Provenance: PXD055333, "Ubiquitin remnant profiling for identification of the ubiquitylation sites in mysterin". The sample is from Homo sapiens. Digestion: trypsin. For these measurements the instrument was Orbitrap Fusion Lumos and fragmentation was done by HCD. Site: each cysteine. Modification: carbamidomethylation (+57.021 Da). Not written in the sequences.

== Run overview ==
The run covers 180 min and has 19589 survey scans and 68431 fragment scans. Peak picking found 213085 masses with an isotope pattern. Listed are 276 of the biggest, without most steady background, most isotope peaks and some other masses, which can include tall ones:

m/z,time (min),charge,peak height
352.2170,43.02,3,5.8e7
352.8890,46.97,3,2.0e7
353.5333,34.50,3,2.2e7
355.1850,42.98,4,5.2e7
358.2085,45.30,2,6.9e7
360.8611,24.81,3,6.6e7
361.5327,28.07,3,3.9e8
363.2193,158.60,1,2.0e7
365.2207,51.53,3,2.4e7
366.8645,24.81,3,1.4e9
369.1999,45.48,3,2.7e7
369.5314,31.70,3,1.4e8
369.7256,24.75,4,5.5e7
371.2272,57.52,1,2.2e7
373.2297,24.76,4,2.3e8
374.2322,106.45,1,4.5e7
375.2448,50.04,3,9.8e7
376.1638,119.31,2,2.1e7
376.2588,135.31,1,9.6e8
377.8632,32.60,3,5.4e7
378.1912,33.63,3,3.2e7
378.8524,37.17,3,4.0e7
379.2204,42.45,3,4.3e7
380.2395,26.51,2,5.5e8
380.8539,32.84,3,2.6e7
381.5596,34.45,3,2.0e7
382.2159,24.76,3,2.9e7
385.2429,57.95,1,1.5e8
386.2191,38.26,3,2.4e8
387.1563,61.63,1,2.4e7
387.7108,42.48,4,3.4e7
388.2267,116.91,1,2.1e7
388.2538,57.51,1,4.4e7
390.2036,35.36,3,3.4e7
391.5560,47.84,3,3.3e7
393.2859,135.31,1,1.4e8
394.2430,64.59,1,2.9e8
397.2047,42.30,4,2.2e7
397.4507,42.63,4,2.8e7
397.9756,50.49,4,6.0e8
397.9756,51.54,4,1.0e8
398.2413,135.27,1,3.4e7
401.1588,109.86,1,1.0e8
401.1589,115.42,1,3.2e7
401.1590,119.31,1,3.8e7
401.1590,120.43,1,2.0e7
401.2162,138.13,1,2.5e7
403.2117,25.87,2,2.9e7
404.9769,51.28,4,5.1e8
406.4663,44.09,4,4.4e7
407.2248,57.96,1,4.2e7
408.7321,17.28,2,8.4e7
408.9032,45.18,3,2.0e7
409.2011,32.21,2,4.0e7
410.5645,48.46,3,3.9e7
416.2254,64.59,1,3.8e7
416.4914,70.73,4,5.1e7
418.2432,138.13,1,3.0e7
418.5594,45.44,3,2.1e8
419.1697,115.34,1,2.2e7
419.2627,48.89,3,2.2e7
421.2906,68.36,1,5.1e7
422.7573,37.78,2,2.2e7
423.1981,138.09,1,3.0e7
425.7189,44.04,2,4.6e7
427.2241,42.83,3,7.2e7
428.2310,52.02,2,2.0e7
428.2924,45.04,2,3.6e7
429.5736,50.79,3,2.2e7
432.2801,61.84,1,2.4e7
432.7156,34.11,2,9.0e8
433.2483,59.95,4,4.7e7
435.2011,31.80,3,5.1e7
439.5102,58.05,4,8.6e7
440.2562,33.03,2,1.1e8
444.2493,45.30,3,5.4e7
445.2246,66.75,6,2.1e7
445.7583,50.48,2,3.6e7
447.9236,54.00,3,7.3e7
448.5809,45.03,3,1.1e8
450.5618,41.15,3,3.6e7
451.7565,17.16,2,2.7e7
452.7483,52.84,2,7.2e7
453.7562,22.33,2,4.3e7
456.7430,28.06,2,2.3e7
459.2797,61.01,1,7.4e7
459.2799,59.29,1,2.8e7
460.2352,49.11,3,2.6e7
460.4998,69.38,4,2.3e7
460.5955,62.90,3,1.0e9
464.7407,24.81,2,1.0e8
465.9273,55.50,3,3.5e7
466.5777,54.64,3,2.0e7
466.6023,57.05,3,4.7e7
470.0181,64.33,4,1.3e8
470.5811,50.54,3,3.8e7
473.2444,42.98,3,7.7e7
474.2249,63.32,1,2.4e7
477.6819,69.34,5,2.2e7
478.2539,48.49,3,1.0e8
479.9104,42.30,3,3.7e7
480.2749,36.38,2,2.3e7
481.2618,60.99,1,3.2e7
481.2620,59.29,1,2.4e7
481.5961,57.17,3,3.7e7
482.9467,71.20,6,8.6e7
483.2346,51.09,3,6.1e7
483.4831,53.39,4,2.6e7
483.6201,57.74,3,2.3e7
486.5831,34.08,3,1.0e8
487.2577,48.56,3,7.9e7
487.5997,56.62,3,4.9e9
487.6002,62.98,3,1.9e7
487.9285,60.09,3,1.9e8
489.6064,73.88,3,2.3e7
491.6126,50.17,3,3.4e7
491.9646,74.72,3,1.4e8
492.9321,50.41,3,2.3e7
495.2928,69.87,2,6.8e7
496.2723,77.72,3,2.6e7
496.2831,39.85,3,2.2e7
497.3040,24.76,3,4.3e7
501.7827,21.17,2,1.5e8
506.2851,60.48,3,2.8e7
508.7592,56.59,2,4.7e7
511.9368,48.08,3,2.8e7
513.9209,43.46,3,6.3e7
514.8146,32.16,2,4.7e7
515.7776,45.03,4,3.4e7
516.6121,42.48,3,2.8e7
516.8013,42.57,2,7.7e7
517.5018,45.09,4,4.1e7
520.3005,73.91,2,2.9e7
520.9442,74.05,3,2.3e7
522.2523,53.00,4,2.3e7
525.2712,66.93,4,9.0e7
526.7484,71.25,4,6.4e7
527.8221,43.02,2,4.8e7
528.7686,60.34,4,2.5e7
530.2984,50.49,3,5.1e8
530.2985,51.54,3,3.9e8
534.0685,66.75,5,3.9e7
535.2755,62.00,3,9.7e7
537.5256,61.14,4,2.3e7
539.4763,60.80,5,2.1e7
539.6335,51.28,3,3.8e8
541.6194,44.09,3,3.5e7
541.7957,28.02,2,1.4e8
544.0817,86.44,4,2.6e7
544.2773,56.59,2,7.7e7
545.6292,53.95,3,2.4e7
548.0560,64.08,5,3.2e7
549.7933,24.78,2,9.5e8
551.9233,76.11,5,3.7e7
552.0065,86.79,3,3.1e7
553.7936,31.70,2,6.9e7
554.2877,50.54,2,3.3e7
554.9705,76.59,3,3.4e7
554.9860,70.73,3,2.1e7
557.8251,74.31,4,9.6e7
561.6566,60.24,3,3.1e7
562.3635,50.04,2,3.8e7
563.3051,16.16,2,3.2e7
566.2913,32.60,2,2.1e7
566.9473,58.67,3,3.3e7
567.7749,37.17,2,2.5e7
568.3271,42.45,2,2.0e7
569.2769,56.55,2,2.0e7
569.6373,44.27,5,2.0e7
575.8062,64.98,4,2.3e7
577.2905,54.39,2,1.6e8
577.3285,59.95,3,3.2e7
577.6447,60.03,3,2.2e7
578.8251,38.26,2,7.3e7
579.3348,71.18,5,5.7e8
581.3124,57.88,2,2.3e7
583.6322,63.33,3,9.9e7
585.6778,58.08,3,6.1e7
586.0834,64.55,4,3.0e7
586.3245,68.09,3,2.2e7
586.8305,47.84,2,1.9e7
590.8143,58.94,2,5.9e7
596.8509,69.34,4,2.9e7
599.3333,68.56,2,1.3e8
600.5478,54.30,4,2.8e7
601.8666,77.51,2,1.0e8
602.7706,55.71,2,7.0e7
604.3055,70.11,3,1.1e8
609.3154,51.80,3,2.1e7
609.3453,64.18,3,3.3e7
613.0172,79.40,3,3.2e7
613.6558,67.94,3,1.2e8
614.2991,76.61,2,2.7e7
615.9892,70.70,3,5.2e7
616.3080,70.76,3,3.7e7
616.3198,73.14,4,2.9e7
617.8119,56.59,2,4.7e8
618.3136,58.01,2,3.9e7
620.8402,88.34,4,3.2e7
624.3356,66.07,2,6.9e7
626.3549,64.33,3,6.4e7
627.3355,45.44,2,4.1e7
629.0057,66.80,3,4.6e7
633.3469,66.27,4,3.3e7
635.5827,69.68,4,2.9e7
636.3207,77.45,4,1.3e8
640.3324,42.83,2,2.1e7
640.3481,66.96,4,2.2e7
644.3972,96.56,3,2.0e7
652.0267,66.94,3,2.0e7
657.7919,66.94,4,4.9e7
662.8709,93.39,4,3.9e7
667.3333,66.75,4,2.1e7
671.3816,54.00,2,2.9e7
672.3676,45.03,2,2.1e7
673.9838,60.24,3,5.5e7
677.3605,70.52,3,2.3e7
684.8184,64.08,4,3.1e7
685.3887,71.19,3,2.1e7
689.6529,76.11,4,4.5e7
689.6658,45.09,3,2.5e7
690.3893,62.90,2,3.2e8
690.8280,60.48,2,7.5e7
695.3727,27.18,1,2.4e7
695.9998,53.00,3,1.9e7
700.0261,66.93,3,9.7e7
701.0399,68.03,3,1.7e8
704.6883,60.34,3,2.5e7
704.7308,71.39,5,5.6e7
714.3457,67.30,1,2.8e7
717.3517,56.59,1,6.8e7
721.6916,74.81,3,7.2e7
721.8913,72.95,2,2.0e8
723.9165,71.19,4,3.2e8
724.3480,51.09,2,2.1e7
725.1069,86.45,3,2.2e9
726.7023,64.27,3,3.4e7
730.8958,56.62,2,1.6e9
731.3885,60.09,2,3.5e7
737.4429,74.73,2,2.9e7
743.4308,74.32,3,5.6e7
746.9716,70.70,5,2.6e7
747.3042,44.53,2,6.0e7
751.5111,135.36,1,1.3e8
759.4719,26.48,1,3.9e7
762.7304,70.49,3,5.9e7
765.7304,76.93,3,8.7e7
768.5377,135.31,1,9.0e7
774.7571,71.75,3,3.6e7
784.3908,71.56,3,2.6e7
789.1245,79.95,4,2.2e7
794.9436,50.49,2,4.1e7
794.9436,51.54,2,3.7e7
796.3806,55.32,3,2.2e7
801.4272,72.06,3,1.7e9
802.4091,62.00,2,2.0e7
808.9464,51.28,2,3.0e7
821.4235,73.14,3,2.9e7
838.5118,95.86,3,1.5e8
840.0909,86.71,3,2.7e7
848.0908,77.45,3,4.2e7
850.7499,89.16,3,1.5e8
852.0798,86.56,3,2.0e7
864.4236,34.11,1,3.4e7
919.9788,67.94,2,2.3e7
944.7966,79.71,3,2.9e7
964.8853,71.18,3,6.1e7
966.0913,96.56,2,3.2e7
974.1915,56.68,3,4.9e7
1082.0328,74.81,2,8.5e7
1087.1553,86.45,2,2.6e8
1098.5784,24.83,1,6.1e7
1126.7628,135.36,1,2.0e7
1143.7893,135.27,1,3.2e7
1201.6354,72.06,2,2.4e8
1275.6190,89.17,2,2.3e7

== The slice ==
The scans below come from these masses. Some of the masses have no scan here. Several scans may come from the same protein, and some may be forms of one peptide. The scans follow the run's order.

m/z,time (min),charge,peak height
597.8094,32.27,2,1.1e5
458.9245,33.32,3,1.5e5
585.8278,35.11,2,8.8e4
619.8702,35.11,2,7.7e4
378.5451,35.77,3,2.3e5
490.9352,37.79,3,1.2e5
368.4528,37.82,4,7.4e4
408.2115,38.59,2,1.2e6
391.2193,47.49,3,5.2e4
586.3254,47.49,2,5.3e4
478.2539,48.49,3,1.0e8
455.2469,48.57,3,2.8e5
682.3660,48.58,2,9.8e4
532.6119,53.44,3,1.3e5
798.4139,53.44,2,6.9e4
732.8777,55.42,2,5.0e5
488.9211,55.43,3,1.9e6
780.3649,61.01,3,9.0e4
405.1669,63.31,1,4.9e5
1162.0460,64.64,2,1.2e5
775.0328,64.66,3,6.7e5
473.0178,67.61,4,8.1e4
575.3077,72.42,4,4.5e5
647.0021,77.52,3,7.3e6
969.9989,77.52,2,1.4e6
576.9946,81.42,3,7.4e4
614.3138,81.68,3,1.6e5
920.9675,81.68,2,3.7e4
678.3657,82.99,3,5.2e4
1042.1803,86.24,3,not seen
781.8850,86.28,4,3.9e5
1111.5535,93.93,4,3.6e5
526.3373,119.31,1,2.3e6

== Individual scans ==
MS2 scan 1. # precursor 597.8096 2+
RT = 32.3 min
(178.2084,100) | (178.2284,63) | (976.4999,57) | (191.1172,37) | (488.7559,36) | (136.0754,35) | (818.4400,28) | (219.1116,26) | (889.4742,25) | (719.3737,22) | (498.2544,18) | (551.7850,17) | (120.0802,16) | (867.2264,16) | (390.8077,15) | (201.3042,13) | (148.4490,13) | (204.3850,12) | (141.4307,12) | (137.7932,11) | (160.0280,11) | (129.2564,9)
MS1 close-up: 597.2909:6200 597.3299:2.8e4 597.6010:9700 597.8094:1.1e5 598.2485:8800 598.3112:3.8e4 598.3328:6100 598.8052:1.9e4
Proposed peptides: {"FASAAKEGATK(gg)": 0.60, "FASAAK(gg)EGATK": 0.30}
Fragment matches, taking the likeliest candidate: 818.4400 y7, 889.4742 y8, 976.4999 y9, 488.7559 y9^2+, 219.1116 b2, 191.1172 a2, 120.0802 immonium F

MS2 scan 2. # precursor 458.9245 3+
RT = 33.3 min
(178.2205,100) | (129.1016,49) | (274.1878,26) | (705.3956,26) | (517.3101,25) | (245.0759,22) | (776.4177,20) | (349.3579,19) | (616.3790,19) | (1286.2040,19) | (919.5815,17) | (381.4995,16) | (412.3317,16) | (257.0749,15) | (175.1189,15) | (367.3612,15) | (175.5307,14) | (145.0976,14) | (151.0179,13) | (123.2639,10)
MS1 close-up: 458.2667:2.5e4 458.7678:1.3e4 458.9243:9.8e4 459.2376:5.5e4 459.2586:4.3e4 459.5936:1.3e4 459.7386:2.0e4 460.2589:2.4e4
Proposed peptides: unidentified

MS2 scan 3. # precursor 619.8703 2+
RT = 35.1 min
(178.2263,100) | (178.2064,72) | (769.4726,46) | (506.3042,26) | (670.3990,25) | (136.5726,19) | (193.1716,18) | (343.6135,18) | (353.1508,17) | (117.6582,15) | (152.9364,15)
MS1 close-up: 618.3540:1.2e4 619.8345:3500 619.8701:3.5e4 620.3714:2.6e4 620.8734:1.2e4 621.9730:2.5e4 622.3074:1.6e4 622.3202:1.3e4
Proposed peptides: {"LQEVVRK(gg)PR": 0.40}
Fragment matches: 670.3990 y4, 769.4726 y5

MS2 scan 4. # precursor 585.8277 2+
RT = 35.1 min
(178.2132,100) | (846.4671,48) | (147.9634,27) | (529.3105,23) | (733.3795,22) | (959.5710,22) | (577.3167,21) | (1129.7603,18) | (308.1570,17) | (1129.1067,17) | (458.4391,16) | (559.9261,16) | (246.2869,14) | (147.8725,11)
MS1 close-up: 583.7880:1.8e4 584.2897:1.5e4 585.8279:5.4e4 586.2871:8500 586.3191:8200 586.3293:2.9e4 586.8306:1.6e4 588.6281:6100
Proposed peptides: {"NPIIEK(gg)QSK": 0.65, "NPIIEKQSK(gg)": 0.25}
Fragment matches, taking the likeliest candidate: 733.3795 y5, 846.4671 y6, 959.5710 y7, 308.1570 b3-NH3, 577.3167 prec-NH3^2+

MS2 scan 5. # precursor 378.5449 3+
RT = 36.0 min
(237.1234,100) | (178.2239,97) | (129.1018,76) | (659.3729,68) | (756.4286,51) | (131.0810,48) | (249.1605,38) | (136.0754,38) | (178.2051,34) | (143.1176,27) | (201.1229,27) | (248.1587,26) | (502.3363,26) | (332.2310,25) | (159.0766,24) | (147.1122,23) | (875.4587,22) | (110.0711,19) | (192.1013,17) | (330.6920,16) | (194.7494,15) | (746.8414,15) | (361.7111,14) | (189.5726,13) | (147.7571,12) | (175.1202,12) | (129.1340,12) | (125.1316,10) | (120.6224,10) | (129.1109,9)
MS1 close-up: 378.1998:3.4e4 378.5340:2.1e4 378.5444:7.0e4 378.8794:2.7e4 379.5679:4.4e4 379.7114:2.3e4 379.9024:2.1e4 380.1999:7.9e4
Proposed peptides: not identified

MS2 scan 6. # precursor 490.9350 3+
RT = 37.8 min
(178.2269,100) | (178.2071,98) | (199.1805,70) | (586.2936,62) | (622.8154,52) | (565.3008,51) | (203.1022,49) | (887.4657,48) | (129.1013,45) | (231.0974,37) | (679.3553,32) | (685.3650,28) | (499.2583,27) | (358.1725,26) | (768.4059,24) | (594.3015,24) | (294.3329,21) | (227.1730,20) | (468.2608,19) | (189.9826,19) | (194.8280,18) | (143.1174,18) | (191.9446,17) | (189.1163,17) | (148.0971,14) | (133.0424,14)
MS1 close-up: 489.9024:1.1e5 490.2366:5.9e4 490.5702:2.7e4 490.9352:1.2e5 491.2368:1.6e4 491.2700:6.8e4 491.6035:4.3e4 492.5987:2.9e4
Proposed peptides: {"LLDK(gg)TTVSHNTK": 0.99}
Fragment matches: 499.2583 y4, 586.2936 y5, 685.3650 y6, 887.4657 y8, 565.3008 y9^2+, 622.8154 y10^2+, 679.3553 y11^2+, 227.1730 b2, 129.1013 y1-H2O, 768.4059 y7-H2O, 199.1805 a2, 203.1022 internal TT, 358.1725 internal DK(gg)

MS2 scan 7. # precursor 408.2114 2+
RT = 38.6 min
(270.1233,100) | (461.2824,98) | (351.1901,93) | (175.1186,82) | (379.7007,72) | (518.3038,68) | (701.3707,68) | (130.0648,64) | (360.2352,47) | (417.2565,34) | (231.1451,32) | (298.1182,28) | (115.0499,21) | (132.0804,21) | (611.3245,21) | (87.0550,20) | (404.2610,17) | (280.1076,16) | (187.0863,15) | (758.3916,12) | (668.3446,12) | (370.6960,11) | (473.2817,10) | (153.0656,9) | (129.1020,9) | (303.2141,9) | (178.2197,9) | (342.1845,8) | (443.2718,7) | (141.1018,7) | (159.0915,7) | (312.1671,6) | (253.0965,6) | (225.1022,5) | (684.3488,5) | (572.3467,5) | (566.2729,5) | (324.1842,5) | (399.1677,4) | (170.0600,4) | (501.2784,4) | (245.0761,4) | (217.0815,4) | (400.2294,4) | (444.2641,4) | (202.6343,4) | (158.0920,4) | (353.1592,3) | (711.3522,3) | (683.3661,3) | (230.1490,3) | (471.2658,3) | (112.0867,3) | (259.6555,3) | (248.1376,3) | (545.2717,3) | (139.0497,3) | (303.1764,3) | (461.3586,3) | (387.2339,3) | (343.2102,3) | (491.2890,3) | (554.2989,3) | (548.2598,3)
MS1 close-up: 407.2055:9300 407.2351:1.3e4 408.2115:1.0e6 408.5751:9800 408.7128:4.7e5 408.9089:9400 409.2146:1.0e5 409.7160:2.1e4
Proposed peptides: unidentified

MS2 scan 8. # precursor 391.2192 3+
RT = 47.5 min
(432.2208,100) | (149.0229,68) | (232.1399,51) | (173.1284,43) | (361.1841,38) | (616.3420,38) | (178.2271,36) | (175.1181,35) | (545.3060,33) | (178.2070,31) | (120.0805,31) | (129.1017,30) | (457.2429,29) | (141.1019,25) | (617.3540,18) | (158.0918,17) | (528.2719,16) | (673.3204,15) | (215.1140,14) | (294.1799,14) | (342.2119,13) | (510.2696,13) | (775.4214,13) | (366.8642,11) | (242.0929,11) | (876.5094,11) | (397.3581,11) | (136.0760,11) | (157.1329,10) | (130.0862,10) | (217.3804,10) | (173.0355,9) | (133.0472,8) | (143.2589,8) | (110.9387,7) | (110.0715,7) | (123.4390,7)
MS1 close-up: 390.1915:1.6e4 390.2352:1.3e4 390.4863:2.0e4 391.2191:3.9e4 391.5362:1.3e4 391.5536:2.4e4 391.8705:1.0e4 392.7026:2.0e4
Proposed peptides: {"DK(gg)VVALAEGR": 0.99}
Fragment matches: 175.1181 y1, 232.1399 y2, 361.1841 y3, 432.2208 y4, 545.3060 y5, 616.3420 y6, 457.2429 b3, 158.0918 y1-NH3, 215.1140 y2-NH3, 528.2719 y5-NH3, 342.2119 internal K(gg)V

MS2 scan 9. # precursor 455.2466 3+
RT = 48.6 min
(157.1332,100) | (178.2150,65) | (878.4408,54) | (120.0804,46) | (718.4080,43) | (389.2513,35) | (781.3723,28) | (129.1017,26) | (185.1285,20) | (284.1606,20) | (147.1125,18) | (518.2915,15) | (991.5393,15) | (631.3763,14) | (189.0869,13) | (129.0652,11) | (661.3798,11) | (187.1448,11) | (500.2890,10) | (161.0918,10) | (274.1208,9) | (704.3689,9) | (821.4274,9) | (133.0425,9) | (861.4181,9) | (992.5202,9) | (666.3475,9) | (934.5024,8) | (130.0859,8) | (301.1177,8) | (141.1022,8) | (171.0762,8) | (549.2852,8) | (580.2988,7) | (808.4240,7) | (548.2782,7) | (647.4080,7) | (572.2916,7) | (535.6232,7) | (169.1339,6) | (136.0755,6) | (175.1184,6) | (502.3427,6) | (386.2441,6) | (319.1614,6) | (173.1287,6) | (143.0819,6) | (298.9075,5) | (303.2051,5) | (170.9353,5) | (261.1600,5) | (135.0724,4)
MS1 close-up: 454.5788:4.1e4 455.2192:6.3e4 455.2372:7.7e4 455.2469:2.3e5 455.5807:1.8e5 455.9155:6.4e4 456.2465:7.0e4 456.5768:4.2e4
Proposed peptides: {"AISTICSLEK(gg)K": 0.99}
Fragment matches: 147.1125 y1, 389.2513 y2, 518.2915 y3, 631.3763 y4, 718.4080 y5, 878.4408 y6, 185.1285 b2, 129.1017 y1-H2O, 130.0859 y1-NH3, 861.4181 y6-NH3, 157.1332 a2, 161.0918 internal ST-CO, 171.0762 internal ST-H2O, 189.0869 internal ST, 274.1208 internal IC, 133.0425 immonium C(cam)

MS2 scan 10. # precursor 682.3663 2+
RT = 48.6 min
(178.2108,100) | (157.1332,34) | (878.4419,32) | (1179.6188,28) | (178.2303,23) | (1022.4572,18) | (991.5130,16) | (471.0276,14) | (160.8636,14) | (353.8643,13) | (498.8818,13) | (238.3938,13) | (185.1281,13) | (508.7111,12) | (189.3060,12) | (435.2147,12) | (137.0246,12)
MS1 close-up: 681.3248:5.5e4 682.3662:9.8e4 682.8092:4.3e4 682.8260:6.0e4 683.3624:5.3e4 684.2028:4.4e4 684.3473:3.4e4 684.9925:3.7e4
Proposed peptides: {"AISTICSLEK(gg)K": 0.75, "AISTICSLEKK(gg)": 0.15}
Fragment matches, taking the likeliest candidate: 878.4419 y6, 991.5130 y7, 1179.6188 y9, 185.1281 b2, 157.1332 a2

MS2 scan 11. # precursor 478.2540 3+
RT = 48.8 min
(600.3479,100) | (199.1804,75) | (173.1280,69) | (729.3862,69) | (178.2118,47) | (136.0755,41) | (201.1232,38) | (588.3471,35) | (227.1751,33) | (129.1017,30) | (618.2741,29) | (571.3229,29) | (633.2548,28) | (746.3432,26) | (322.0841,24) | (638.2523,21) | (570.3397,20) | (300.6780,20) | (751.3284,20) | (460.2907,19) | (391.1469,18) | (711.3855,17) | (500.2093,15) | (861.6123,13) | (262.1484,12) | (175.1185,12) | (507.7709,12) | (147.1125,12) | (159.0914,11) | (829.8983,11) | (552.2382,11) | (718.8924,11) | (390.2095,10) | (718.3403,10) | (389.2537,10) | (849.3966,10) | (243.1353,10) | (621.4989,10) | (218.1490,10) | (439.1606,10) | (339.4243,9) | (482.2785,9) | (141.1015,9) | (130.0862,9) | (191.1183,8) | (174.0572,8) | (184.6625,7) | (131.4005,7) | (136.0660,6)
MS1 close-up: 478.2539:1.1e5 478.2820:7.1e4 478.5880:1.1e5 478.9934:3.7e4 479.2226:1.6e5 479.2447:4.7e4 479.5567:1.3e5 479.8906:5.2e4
Proposed peptides: none found

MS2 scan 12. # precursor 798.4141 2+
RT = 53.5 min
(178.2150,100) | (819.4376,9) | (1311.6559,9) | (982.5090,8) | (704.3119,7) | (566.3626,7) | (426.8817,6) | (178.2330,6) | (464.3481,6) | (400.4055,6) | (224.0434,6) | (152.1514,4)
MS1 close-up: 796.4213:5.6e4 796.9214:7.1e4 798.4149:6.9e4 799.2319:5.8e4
Proposed peptides: {"NAVSK(gg)YTMALQQK": 0.90}
Fragment matches: 819.4376 y7, 982.5090 y8, 1311.6559 y10

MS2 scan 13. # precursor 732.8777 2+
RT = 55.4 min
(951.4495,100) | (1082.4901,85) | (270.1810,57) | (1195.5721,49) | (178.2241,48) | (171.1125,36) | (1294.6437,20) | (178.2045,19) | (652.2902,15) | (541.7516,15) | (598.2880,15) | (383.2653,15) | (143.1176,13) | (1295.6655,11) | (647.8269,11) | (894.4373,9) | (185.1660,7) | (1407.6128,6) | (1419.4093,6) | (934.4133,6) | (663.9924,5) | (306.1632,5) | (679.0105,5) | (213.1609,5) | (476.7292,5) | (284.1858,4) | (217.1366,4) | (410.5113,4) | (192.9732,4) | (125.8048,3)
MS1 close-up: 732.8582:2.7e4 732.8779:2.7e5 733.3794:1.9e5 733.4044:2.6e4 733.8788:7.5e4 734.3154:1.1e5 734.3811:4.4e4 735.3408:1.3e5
Proposed peptides: {"AVVLMGK(gg)NTMMR": 0.99}
Fragment matches: 306.1632 y2, 652.2902 y5, 894.4373 y6, 951.4495 y7, 1082.4901 y8, 541.7516 y8^2+, 1195.5721 y9, 598.2880 y9^2+, 1294.6437 y10, 647.8269 y10^2+, 171.1125 b2, 270.1810 b3, 383.2653 b4, 934.4133 y7-NH3, 143.1176 a2, 185.1660 internal VL-CO, 213.1609 internal VL

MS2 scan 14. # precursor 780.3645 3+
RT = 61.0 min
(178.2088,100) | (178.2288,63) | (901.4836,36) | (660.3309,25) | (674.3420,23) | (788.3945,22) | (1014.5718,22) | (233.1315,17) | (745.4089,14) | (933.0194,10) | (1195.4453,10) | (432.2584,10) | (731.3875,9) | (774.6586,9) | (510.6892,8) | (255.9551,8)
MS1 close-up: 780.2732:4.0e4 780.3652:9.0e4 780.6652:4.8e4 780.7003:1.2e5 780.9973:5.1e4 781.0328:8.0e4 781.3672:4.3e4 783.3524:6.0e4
Proposed peptides: {"M(ox)LGETCADCGTILLQDK(gg)QR": 0.60}
Fragment matches: 660.3309 y4, 788.3945 y5, 901.4836 y6, 1014.5718 y7, 233.1315 a2

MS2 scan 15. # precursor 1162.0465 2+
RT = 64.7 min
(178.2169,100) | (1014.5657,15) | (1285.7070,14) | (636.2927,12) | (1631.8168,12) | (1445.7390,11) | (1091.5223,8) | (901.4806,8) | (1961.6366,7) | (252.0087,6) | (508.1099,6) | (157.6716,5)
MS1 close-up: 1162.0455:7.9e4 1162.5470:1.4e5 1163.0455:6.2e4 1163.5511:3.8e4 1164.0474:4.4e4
Proposed peptides: {"MLGETCADCGTILLQDK(gg)QR": 0.90}
Fragment matches: 901.4806 y6, 1014.5657 y7, 1285.7070 y10, 1445.7390 y11, 1631.8168 y13

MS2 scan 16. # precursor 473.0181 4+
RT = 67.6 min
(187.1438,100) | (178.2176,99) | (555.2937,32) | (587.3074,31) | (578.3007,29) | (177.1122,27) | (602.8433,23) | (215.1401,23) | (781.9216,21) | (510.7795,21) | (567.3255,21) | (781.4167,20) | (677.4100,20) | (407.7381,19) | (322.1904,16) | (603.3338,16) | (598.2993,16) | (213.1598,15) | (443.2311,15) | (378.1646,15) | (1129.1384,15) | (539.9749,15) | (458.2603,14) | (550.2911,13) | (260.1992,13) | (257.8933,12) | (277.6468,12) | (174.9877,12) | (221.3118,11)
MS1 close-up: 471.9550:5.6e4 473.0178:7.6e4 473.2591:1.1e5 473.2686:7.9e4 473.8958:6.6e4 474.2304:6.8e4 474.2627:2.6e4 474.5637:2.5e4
Proposed peptides: {"TLLDK(gg)ALTQRPDYIK": 0.90}
Fragment matches: 260.1992 y2, 510.7795 y8^2+, 567.3255 y9^2+, 602.8433 y10^2+, 781.4167 y12^2+, 215.1401 b2, 187.1438 a2, 781.9216 y12^2+ isotope

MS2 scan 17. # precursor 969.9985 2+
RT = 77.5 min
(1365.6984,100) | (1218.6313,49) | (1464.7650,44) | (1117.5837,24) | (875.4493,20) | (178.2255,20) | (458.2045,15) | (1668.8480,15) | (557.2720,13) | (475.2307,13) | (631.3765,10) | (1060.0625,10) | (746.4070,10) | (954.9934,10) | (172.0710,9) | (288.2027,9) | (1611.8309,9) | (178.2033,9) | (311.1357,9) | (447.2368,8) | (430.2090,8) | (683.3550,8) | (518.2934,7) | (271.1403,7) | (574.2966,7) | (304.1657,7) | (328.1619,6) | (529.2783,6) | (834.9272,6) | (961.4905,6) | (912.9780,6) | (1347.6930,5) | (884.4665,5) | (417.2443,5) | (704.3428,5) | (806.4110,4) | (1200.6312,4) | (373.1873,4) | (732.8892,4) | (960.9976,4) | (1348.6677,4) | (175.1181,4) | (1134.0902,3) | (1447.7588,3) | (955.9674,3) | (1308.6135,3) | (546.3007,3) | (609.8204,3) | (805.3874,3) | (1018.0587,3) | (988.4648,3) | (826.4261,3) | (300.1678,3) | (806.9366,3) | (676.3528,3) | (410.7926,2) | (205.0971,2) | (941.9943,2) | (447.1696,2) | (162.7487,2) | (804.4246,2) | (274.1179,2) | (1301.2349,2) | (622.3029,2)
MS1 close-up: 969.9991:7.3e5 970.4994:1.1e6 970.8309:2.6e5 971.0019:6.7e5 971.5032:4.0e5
Proposed peptides: {"GNVGFVFTK(gg)EDLTEIR": 0.95}
Fragment matches: 175.1181 y1, 288.2027 y2, 417.2443 y3, 518.2934 y4, 631.3765 y5, 746.4070 y6, 875.4493 y7, 1117.5837 y8, 1218.6313 y9, 609.8204 y9^2+, 1365.6984 y10, 683.3550 y10^2+, 1464.7650 y11, 732.8892 y11^2+, 1611.8309 y12, 806.4110 y12^2+, 1668.8480 y13, 834.9272 y13^2+, 884.4665 y14^2+, 172.0710 b2, 271.1403 b3, 328.1619 b4, 475.2307 b5, 574.2966 b6, 1308.6135 b11, 1200.6312 y9-H2O, 1347.6930 y10-H2O, 1348.6677 y10-NH3, 1447.7588 y11-NH3, 826.4261 y13-NH3^2+, 311.1357 b4-NH3, 458.2045 b5-NH3, 557.2720 b6-NH3, 704.3428 b7-NH3, 805.3874 b8-NH3, 300.1678 a4, 447.2368 a5, 546.3007 a6, 960.9976 prec-H2O^2+, 961.4905 prec-NH3^2+, 205.0971 internal GF, 304.1657 internal VGF

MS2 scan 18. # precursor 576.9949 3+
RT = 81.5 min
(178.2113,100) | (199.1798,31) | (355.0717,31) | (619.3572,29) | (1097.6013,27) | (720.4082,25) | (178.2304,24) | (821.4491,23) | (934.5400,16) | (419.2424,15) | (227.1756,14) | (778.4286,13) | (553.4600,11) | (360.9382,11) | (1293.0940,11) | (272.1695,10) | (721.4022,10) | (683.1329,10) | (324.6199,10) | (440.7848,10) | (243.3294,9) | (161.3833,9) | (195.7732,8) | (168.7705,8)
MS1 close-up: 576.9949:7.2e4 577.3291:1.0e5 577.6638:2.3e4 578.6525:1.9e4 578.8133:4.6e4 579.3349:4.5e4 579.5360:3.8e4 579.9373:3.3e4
Proposed peptides: {"ILYK(gg)YLTTSLFPR": 0.99}
Fragment matches: 272.1695 y2, 419.2424 y3, 619.3572 y5, 720.4082 y6, 821.4491 y7, 934.5400 y8, 1097.6013 y9, 227.1756 b2, 778.4286 b5-NH3, 199.1798 a2

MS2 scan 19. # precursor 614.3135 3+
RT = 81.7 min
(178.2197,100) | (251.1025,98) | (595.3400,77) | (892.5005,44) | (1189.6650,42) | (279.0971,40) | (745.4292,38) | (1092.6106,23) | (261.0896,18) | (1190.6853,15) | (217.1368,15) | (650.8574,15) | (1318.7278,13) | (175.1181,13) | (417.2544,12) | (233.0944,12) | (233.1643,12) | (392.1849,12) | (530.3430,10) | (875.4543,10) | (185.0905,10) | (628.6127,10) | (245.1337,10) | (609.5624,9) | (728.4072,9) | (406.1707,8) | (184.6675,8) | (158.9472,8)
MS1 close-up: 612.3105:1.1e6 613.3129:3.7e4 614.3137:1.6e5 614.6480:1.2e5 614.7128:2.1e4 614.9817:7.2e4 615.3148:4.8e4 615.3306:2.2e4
Proposed peptides: {"DYIMEPSIFNTLK(gg)R": 0.99}
Fragment matches: 175.1181 y1, 417.2544 y2, 530.3430 y3, 745.4292 y5, 892.5005 y6, 1092.6106 y8, 1189.6650 y9, 595.3400 y9^2+, 1318.7278 y10, 279.0971 b2, 392.1849 b3, 728.4072 y5-NH3, 650.8574 y10-H2O^2+, 261.0896 b2-H2O, 251.1025 a2, 185.0905 internal PS, 217.1368 internal IM-CO, 245.1337 internal IM

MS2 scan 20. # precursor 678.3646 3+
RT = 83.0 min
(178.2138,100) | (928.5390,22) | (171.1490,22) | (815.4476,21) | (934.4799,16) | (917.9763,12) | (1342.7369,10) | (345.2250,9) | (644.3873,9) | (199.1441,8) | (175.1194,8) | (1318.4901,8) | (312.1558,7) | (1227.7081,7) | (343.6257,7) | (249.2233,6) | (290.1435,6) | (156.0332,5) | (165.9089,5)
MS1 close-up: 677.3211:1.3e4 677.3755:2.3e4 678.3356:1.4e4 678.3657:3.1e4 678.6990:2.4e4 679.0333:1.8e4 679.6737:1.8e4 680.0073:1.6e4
Proposed peptides: {"VVDTLYDGK(gg)LGNWLAVR": 0.99}
Fragment matches: 175.1194 y1, 345.2250 y3, 644.3873 y5, 815.4476 y7, 928.5390 y8, 1227.7081 y10, 1342.7369 y11, 917.9763 y15^2+, 199.1441 b2, 171.1490 a2

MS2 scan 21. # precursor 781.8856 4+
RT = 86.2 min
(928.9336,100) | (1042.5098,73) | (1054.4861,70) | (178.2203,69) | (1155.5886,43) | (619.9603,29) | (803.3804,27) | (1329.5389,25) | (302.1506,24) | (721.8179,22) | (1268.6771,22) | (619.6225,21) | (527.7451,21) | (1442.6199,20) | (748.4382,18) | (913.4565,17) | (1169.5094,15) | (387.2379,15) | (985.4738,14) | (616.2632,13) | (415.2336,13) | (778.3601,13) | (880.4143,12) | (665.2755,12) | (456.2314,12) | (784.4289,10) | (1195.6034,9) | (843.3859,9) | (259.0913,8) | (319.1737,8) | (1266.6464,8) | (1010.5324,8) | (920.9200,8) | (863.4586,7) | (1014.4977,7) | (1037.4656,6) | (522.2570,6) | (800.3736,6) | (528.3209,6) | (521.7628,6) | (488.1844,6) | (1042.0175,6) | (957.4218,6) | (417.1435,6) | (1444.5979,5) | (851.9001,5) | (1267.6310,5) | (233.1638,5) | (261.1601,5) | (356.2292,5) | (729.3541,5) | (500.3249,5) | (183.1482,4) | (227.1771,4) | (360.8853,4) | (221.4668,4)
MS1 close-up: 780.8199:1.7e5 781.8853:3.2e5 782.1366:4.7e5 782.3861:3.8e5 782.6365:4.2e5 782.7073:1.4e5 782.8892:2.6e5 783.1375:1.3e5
Proposed peptides: {"LK(gg)GIEEEEILPGFILCDPNNLCHSGR": 0.99}
Fragment matches: 319.1737 y3, 456.2314 y4, 616.2632 y5, 729.3541 y6, 843.3859 y7, 957.4218 y8, 1054.4861 y9, 527.7451 y9^2+, 1169.5094 y10, 1329.5389 y11, 665.2755 y11^2+, 1442.6199 y12, 721.8179 y12^2+, 778.3601 y13^2+, 851.9001 y14^2+, 880.4143 y15^2+, 928.9336 y16^2+, 619.6225 y16^3+, 985.4738 y17^2+, 1042.0175 y18^2+, 356.2292 b2, 784.4289 b6, 913.4565 b7, 1042.5098 b8, 521.7628 b8^2+, 1155.5886 b9, 1268.6771 b10, 302.1506 y3-NH3, 1037.4656 y9-NH3, 227.1771 internal IL, 233.1638 internal FI-CO, 259.0913 internal EE, 261.1601 internal FI, 415.2336 internal LPGF, 528.3209 internal PGFIL, 619.9603 y16^3+ isotope

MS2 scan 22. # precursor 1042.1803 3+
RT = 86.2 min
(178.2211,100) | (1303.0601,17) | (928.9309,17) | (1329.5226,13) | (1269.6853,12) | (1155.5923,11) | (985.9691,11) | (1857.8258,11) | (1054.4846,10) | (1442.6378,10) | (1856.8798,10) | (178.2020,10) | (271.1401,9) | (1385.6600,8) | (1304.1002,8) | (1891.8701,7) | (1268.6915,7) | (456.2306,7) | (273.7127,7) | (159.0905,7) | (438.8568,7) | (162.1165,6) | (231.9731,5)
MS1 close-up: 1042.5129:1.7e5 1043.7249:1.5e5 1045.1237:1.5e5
Same neutral mass as scan 21, in a different charge state and at about the same time. Shared peaks include that scan's b9, b10, y4, y9, y11, y12 and y16^2+.
Proposed peptides: {"LK(gg)GIEEEEILPGFILCDPNNLCHSGR": 0.60}
Fragment matches: 456.2306 y4, 1054.4846 y9, 1329.5226 y11, 1442.6378 y12, 1856.8798 y16, 928.9309 y16^2+, 1155.5923 b9, 1268.6915 b10

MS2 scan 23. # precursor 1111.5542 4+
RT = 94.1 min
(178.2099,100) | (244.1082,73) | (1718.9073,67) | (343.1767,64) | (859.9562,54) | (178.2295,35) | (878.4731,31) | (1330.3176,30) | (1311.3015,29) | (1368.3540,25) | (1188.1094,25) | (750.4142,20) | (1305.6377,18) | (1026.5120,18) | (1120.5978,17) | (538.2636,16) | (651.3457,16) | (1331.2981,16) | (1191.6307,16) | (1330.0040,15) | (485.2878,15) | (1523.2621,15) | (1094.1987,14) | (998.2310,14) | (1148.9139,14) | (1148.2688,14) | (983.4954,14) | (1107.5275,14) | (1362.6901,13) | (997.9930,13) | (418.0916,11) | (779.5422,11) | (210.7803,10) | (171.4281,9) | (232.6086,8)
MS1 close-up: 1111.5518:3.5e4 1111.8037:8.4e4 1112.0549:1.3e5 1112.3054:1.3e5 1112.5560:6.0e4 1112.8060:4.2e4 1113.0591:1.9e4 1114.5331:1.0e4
Proposed peptides: {"GWVLGPNNYYSFASQQQKPEDTTIPSTELAK(gg)QVIEYAR": 0.90}
Fragment matches: 538.2636 y4, 651.3457 y5, 750.4142 y6, 878.4731 y7, 1718.9073 y14, 859.9562 y14^2+, 1188.1094 y20^2+, 244.1082 b2, 343.1767 b3

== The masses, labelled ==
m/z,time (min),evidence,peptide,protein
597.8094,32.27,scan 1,FASAAKEGATK(gg) (site uncertain),ARFGAP1
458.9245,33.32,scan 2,unlabelled,-
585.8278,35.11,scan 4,NPIIEK(gg)QSK (site uncertain),CCZ1
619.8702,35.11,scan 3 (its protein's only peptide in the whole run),LQEVVRK(gg)PR (only a guess),"VPS37C, if the peptide is right (rests on one peptide)"
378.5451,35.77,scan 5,unlabelled,-
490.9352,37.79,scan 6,LLDK(gg)TTVSHNTK,CYB5R1
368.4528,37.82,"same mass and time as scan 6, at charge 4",LLDK(gg)TTVSHNTK,CYB5R1
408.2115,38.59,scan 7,unlabelled,-
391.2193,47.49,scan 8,DK(gg)VVALAEGR,ARFGAP1
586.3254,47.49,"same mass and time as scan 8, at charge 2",DK(gg)VVALAEGR,ARFGAP1
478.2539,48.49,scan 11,unlabelled,-
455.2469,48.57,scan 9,AISTICSLEK(gg)K,ANAPC7
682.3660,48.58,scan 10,AISTICSLEK(gg)K (site uncertain),ANAPC7
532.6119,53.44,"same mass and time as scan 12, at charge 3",NAVSK(gg)YTMALQQK,ANAPC7
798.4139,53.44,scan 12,NAVSK(gg)YTMALQQK,ANAPC7
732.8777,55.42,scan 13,AVVLMGK(gg)NTMMR,RPLP0
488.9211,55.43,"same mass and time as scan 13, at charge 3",AVVLMGK(gg)NTMMR,RPLP0
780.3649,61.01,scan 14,M(ox)LGETCADCGTILLQDK(gg)QR (uncertain),"ZNRD2, if the peptide is right"
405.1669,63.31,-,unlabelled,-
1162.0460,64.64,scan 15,MLGETCADCGTILLQDK(gg)QR,ZNRD2
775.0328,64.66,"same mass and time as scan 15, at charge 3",MLGETCADCGTILLQDK(gg)QR,ZNRD2
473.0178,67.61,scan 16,TLLDK(gg)ALTQRPDYIK,ANAPC7
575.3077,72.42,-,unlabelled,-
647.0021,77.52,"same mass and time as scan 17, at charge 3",GNVGFVFTK(gg)EDLTEIR,RPLP0 (or a close relative)
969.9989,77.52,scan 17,GNVGFVFTK(gg)EDLTEIR,RPLP0 (or a close relative)
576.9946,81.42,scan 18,ILYK(gg)YLTTSLFPR,CCZ1
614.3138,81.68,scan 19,DYIMEPSIFNTLK(gg)R,NELFCD
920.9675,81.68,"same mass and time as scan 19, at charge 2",DYIMEPSIFNTLK(gg)R,NELFCD
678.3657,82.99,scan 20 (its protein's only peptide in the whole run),VVDTLYDGK(gg)LGNWLAVR,TJP2 (rests on one peptide)
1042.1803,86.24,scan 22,LK(gg)GIEEEEILPGFILCDPNNLCHSGR (uncertain),"GSPT1, if the peptide is right"
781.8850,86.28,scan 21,LK(gg)GIEEEEILPGFILCDPNNLCHSGR,GSPT1
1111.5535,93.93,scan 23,GWVLGPNNYYSFASQQQKPEDTTIPSTELAK(gg)QVIEYAR,PSMD8
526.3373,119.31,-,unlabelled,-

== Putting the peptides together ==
- Scans 1 and 8: 2 peptides of ADP-ribosylation factor GTPase-activating protein 1 (ARFGAP1, Q8N6T3). These scans cover residues 113-122 and 221-231 of its 406 residues.
- Scans 4 and 18: 2 peptides of Vacuolar fusion protein CCZ1 homolog (CCZ1, P86791). These scans cover residues 108-116 and 243-255 of its 482 residues.
- Scans 9, 10, 12 and 16: 3 peptides of Anaphase-promoting complex subunit 7 (ANAPC7, Q9UJX3). These scans cover residues 61-73, 220-230 and 429-443 of its 565 residues.
- Scans 13 and 17: 2 peptides of Large ribosomal subunit protein uL10 (RPLP0, P05388). These scans cover residues 51-62 and 84-99 of its 317 residues. 1 of the peptides could also come from a close relative.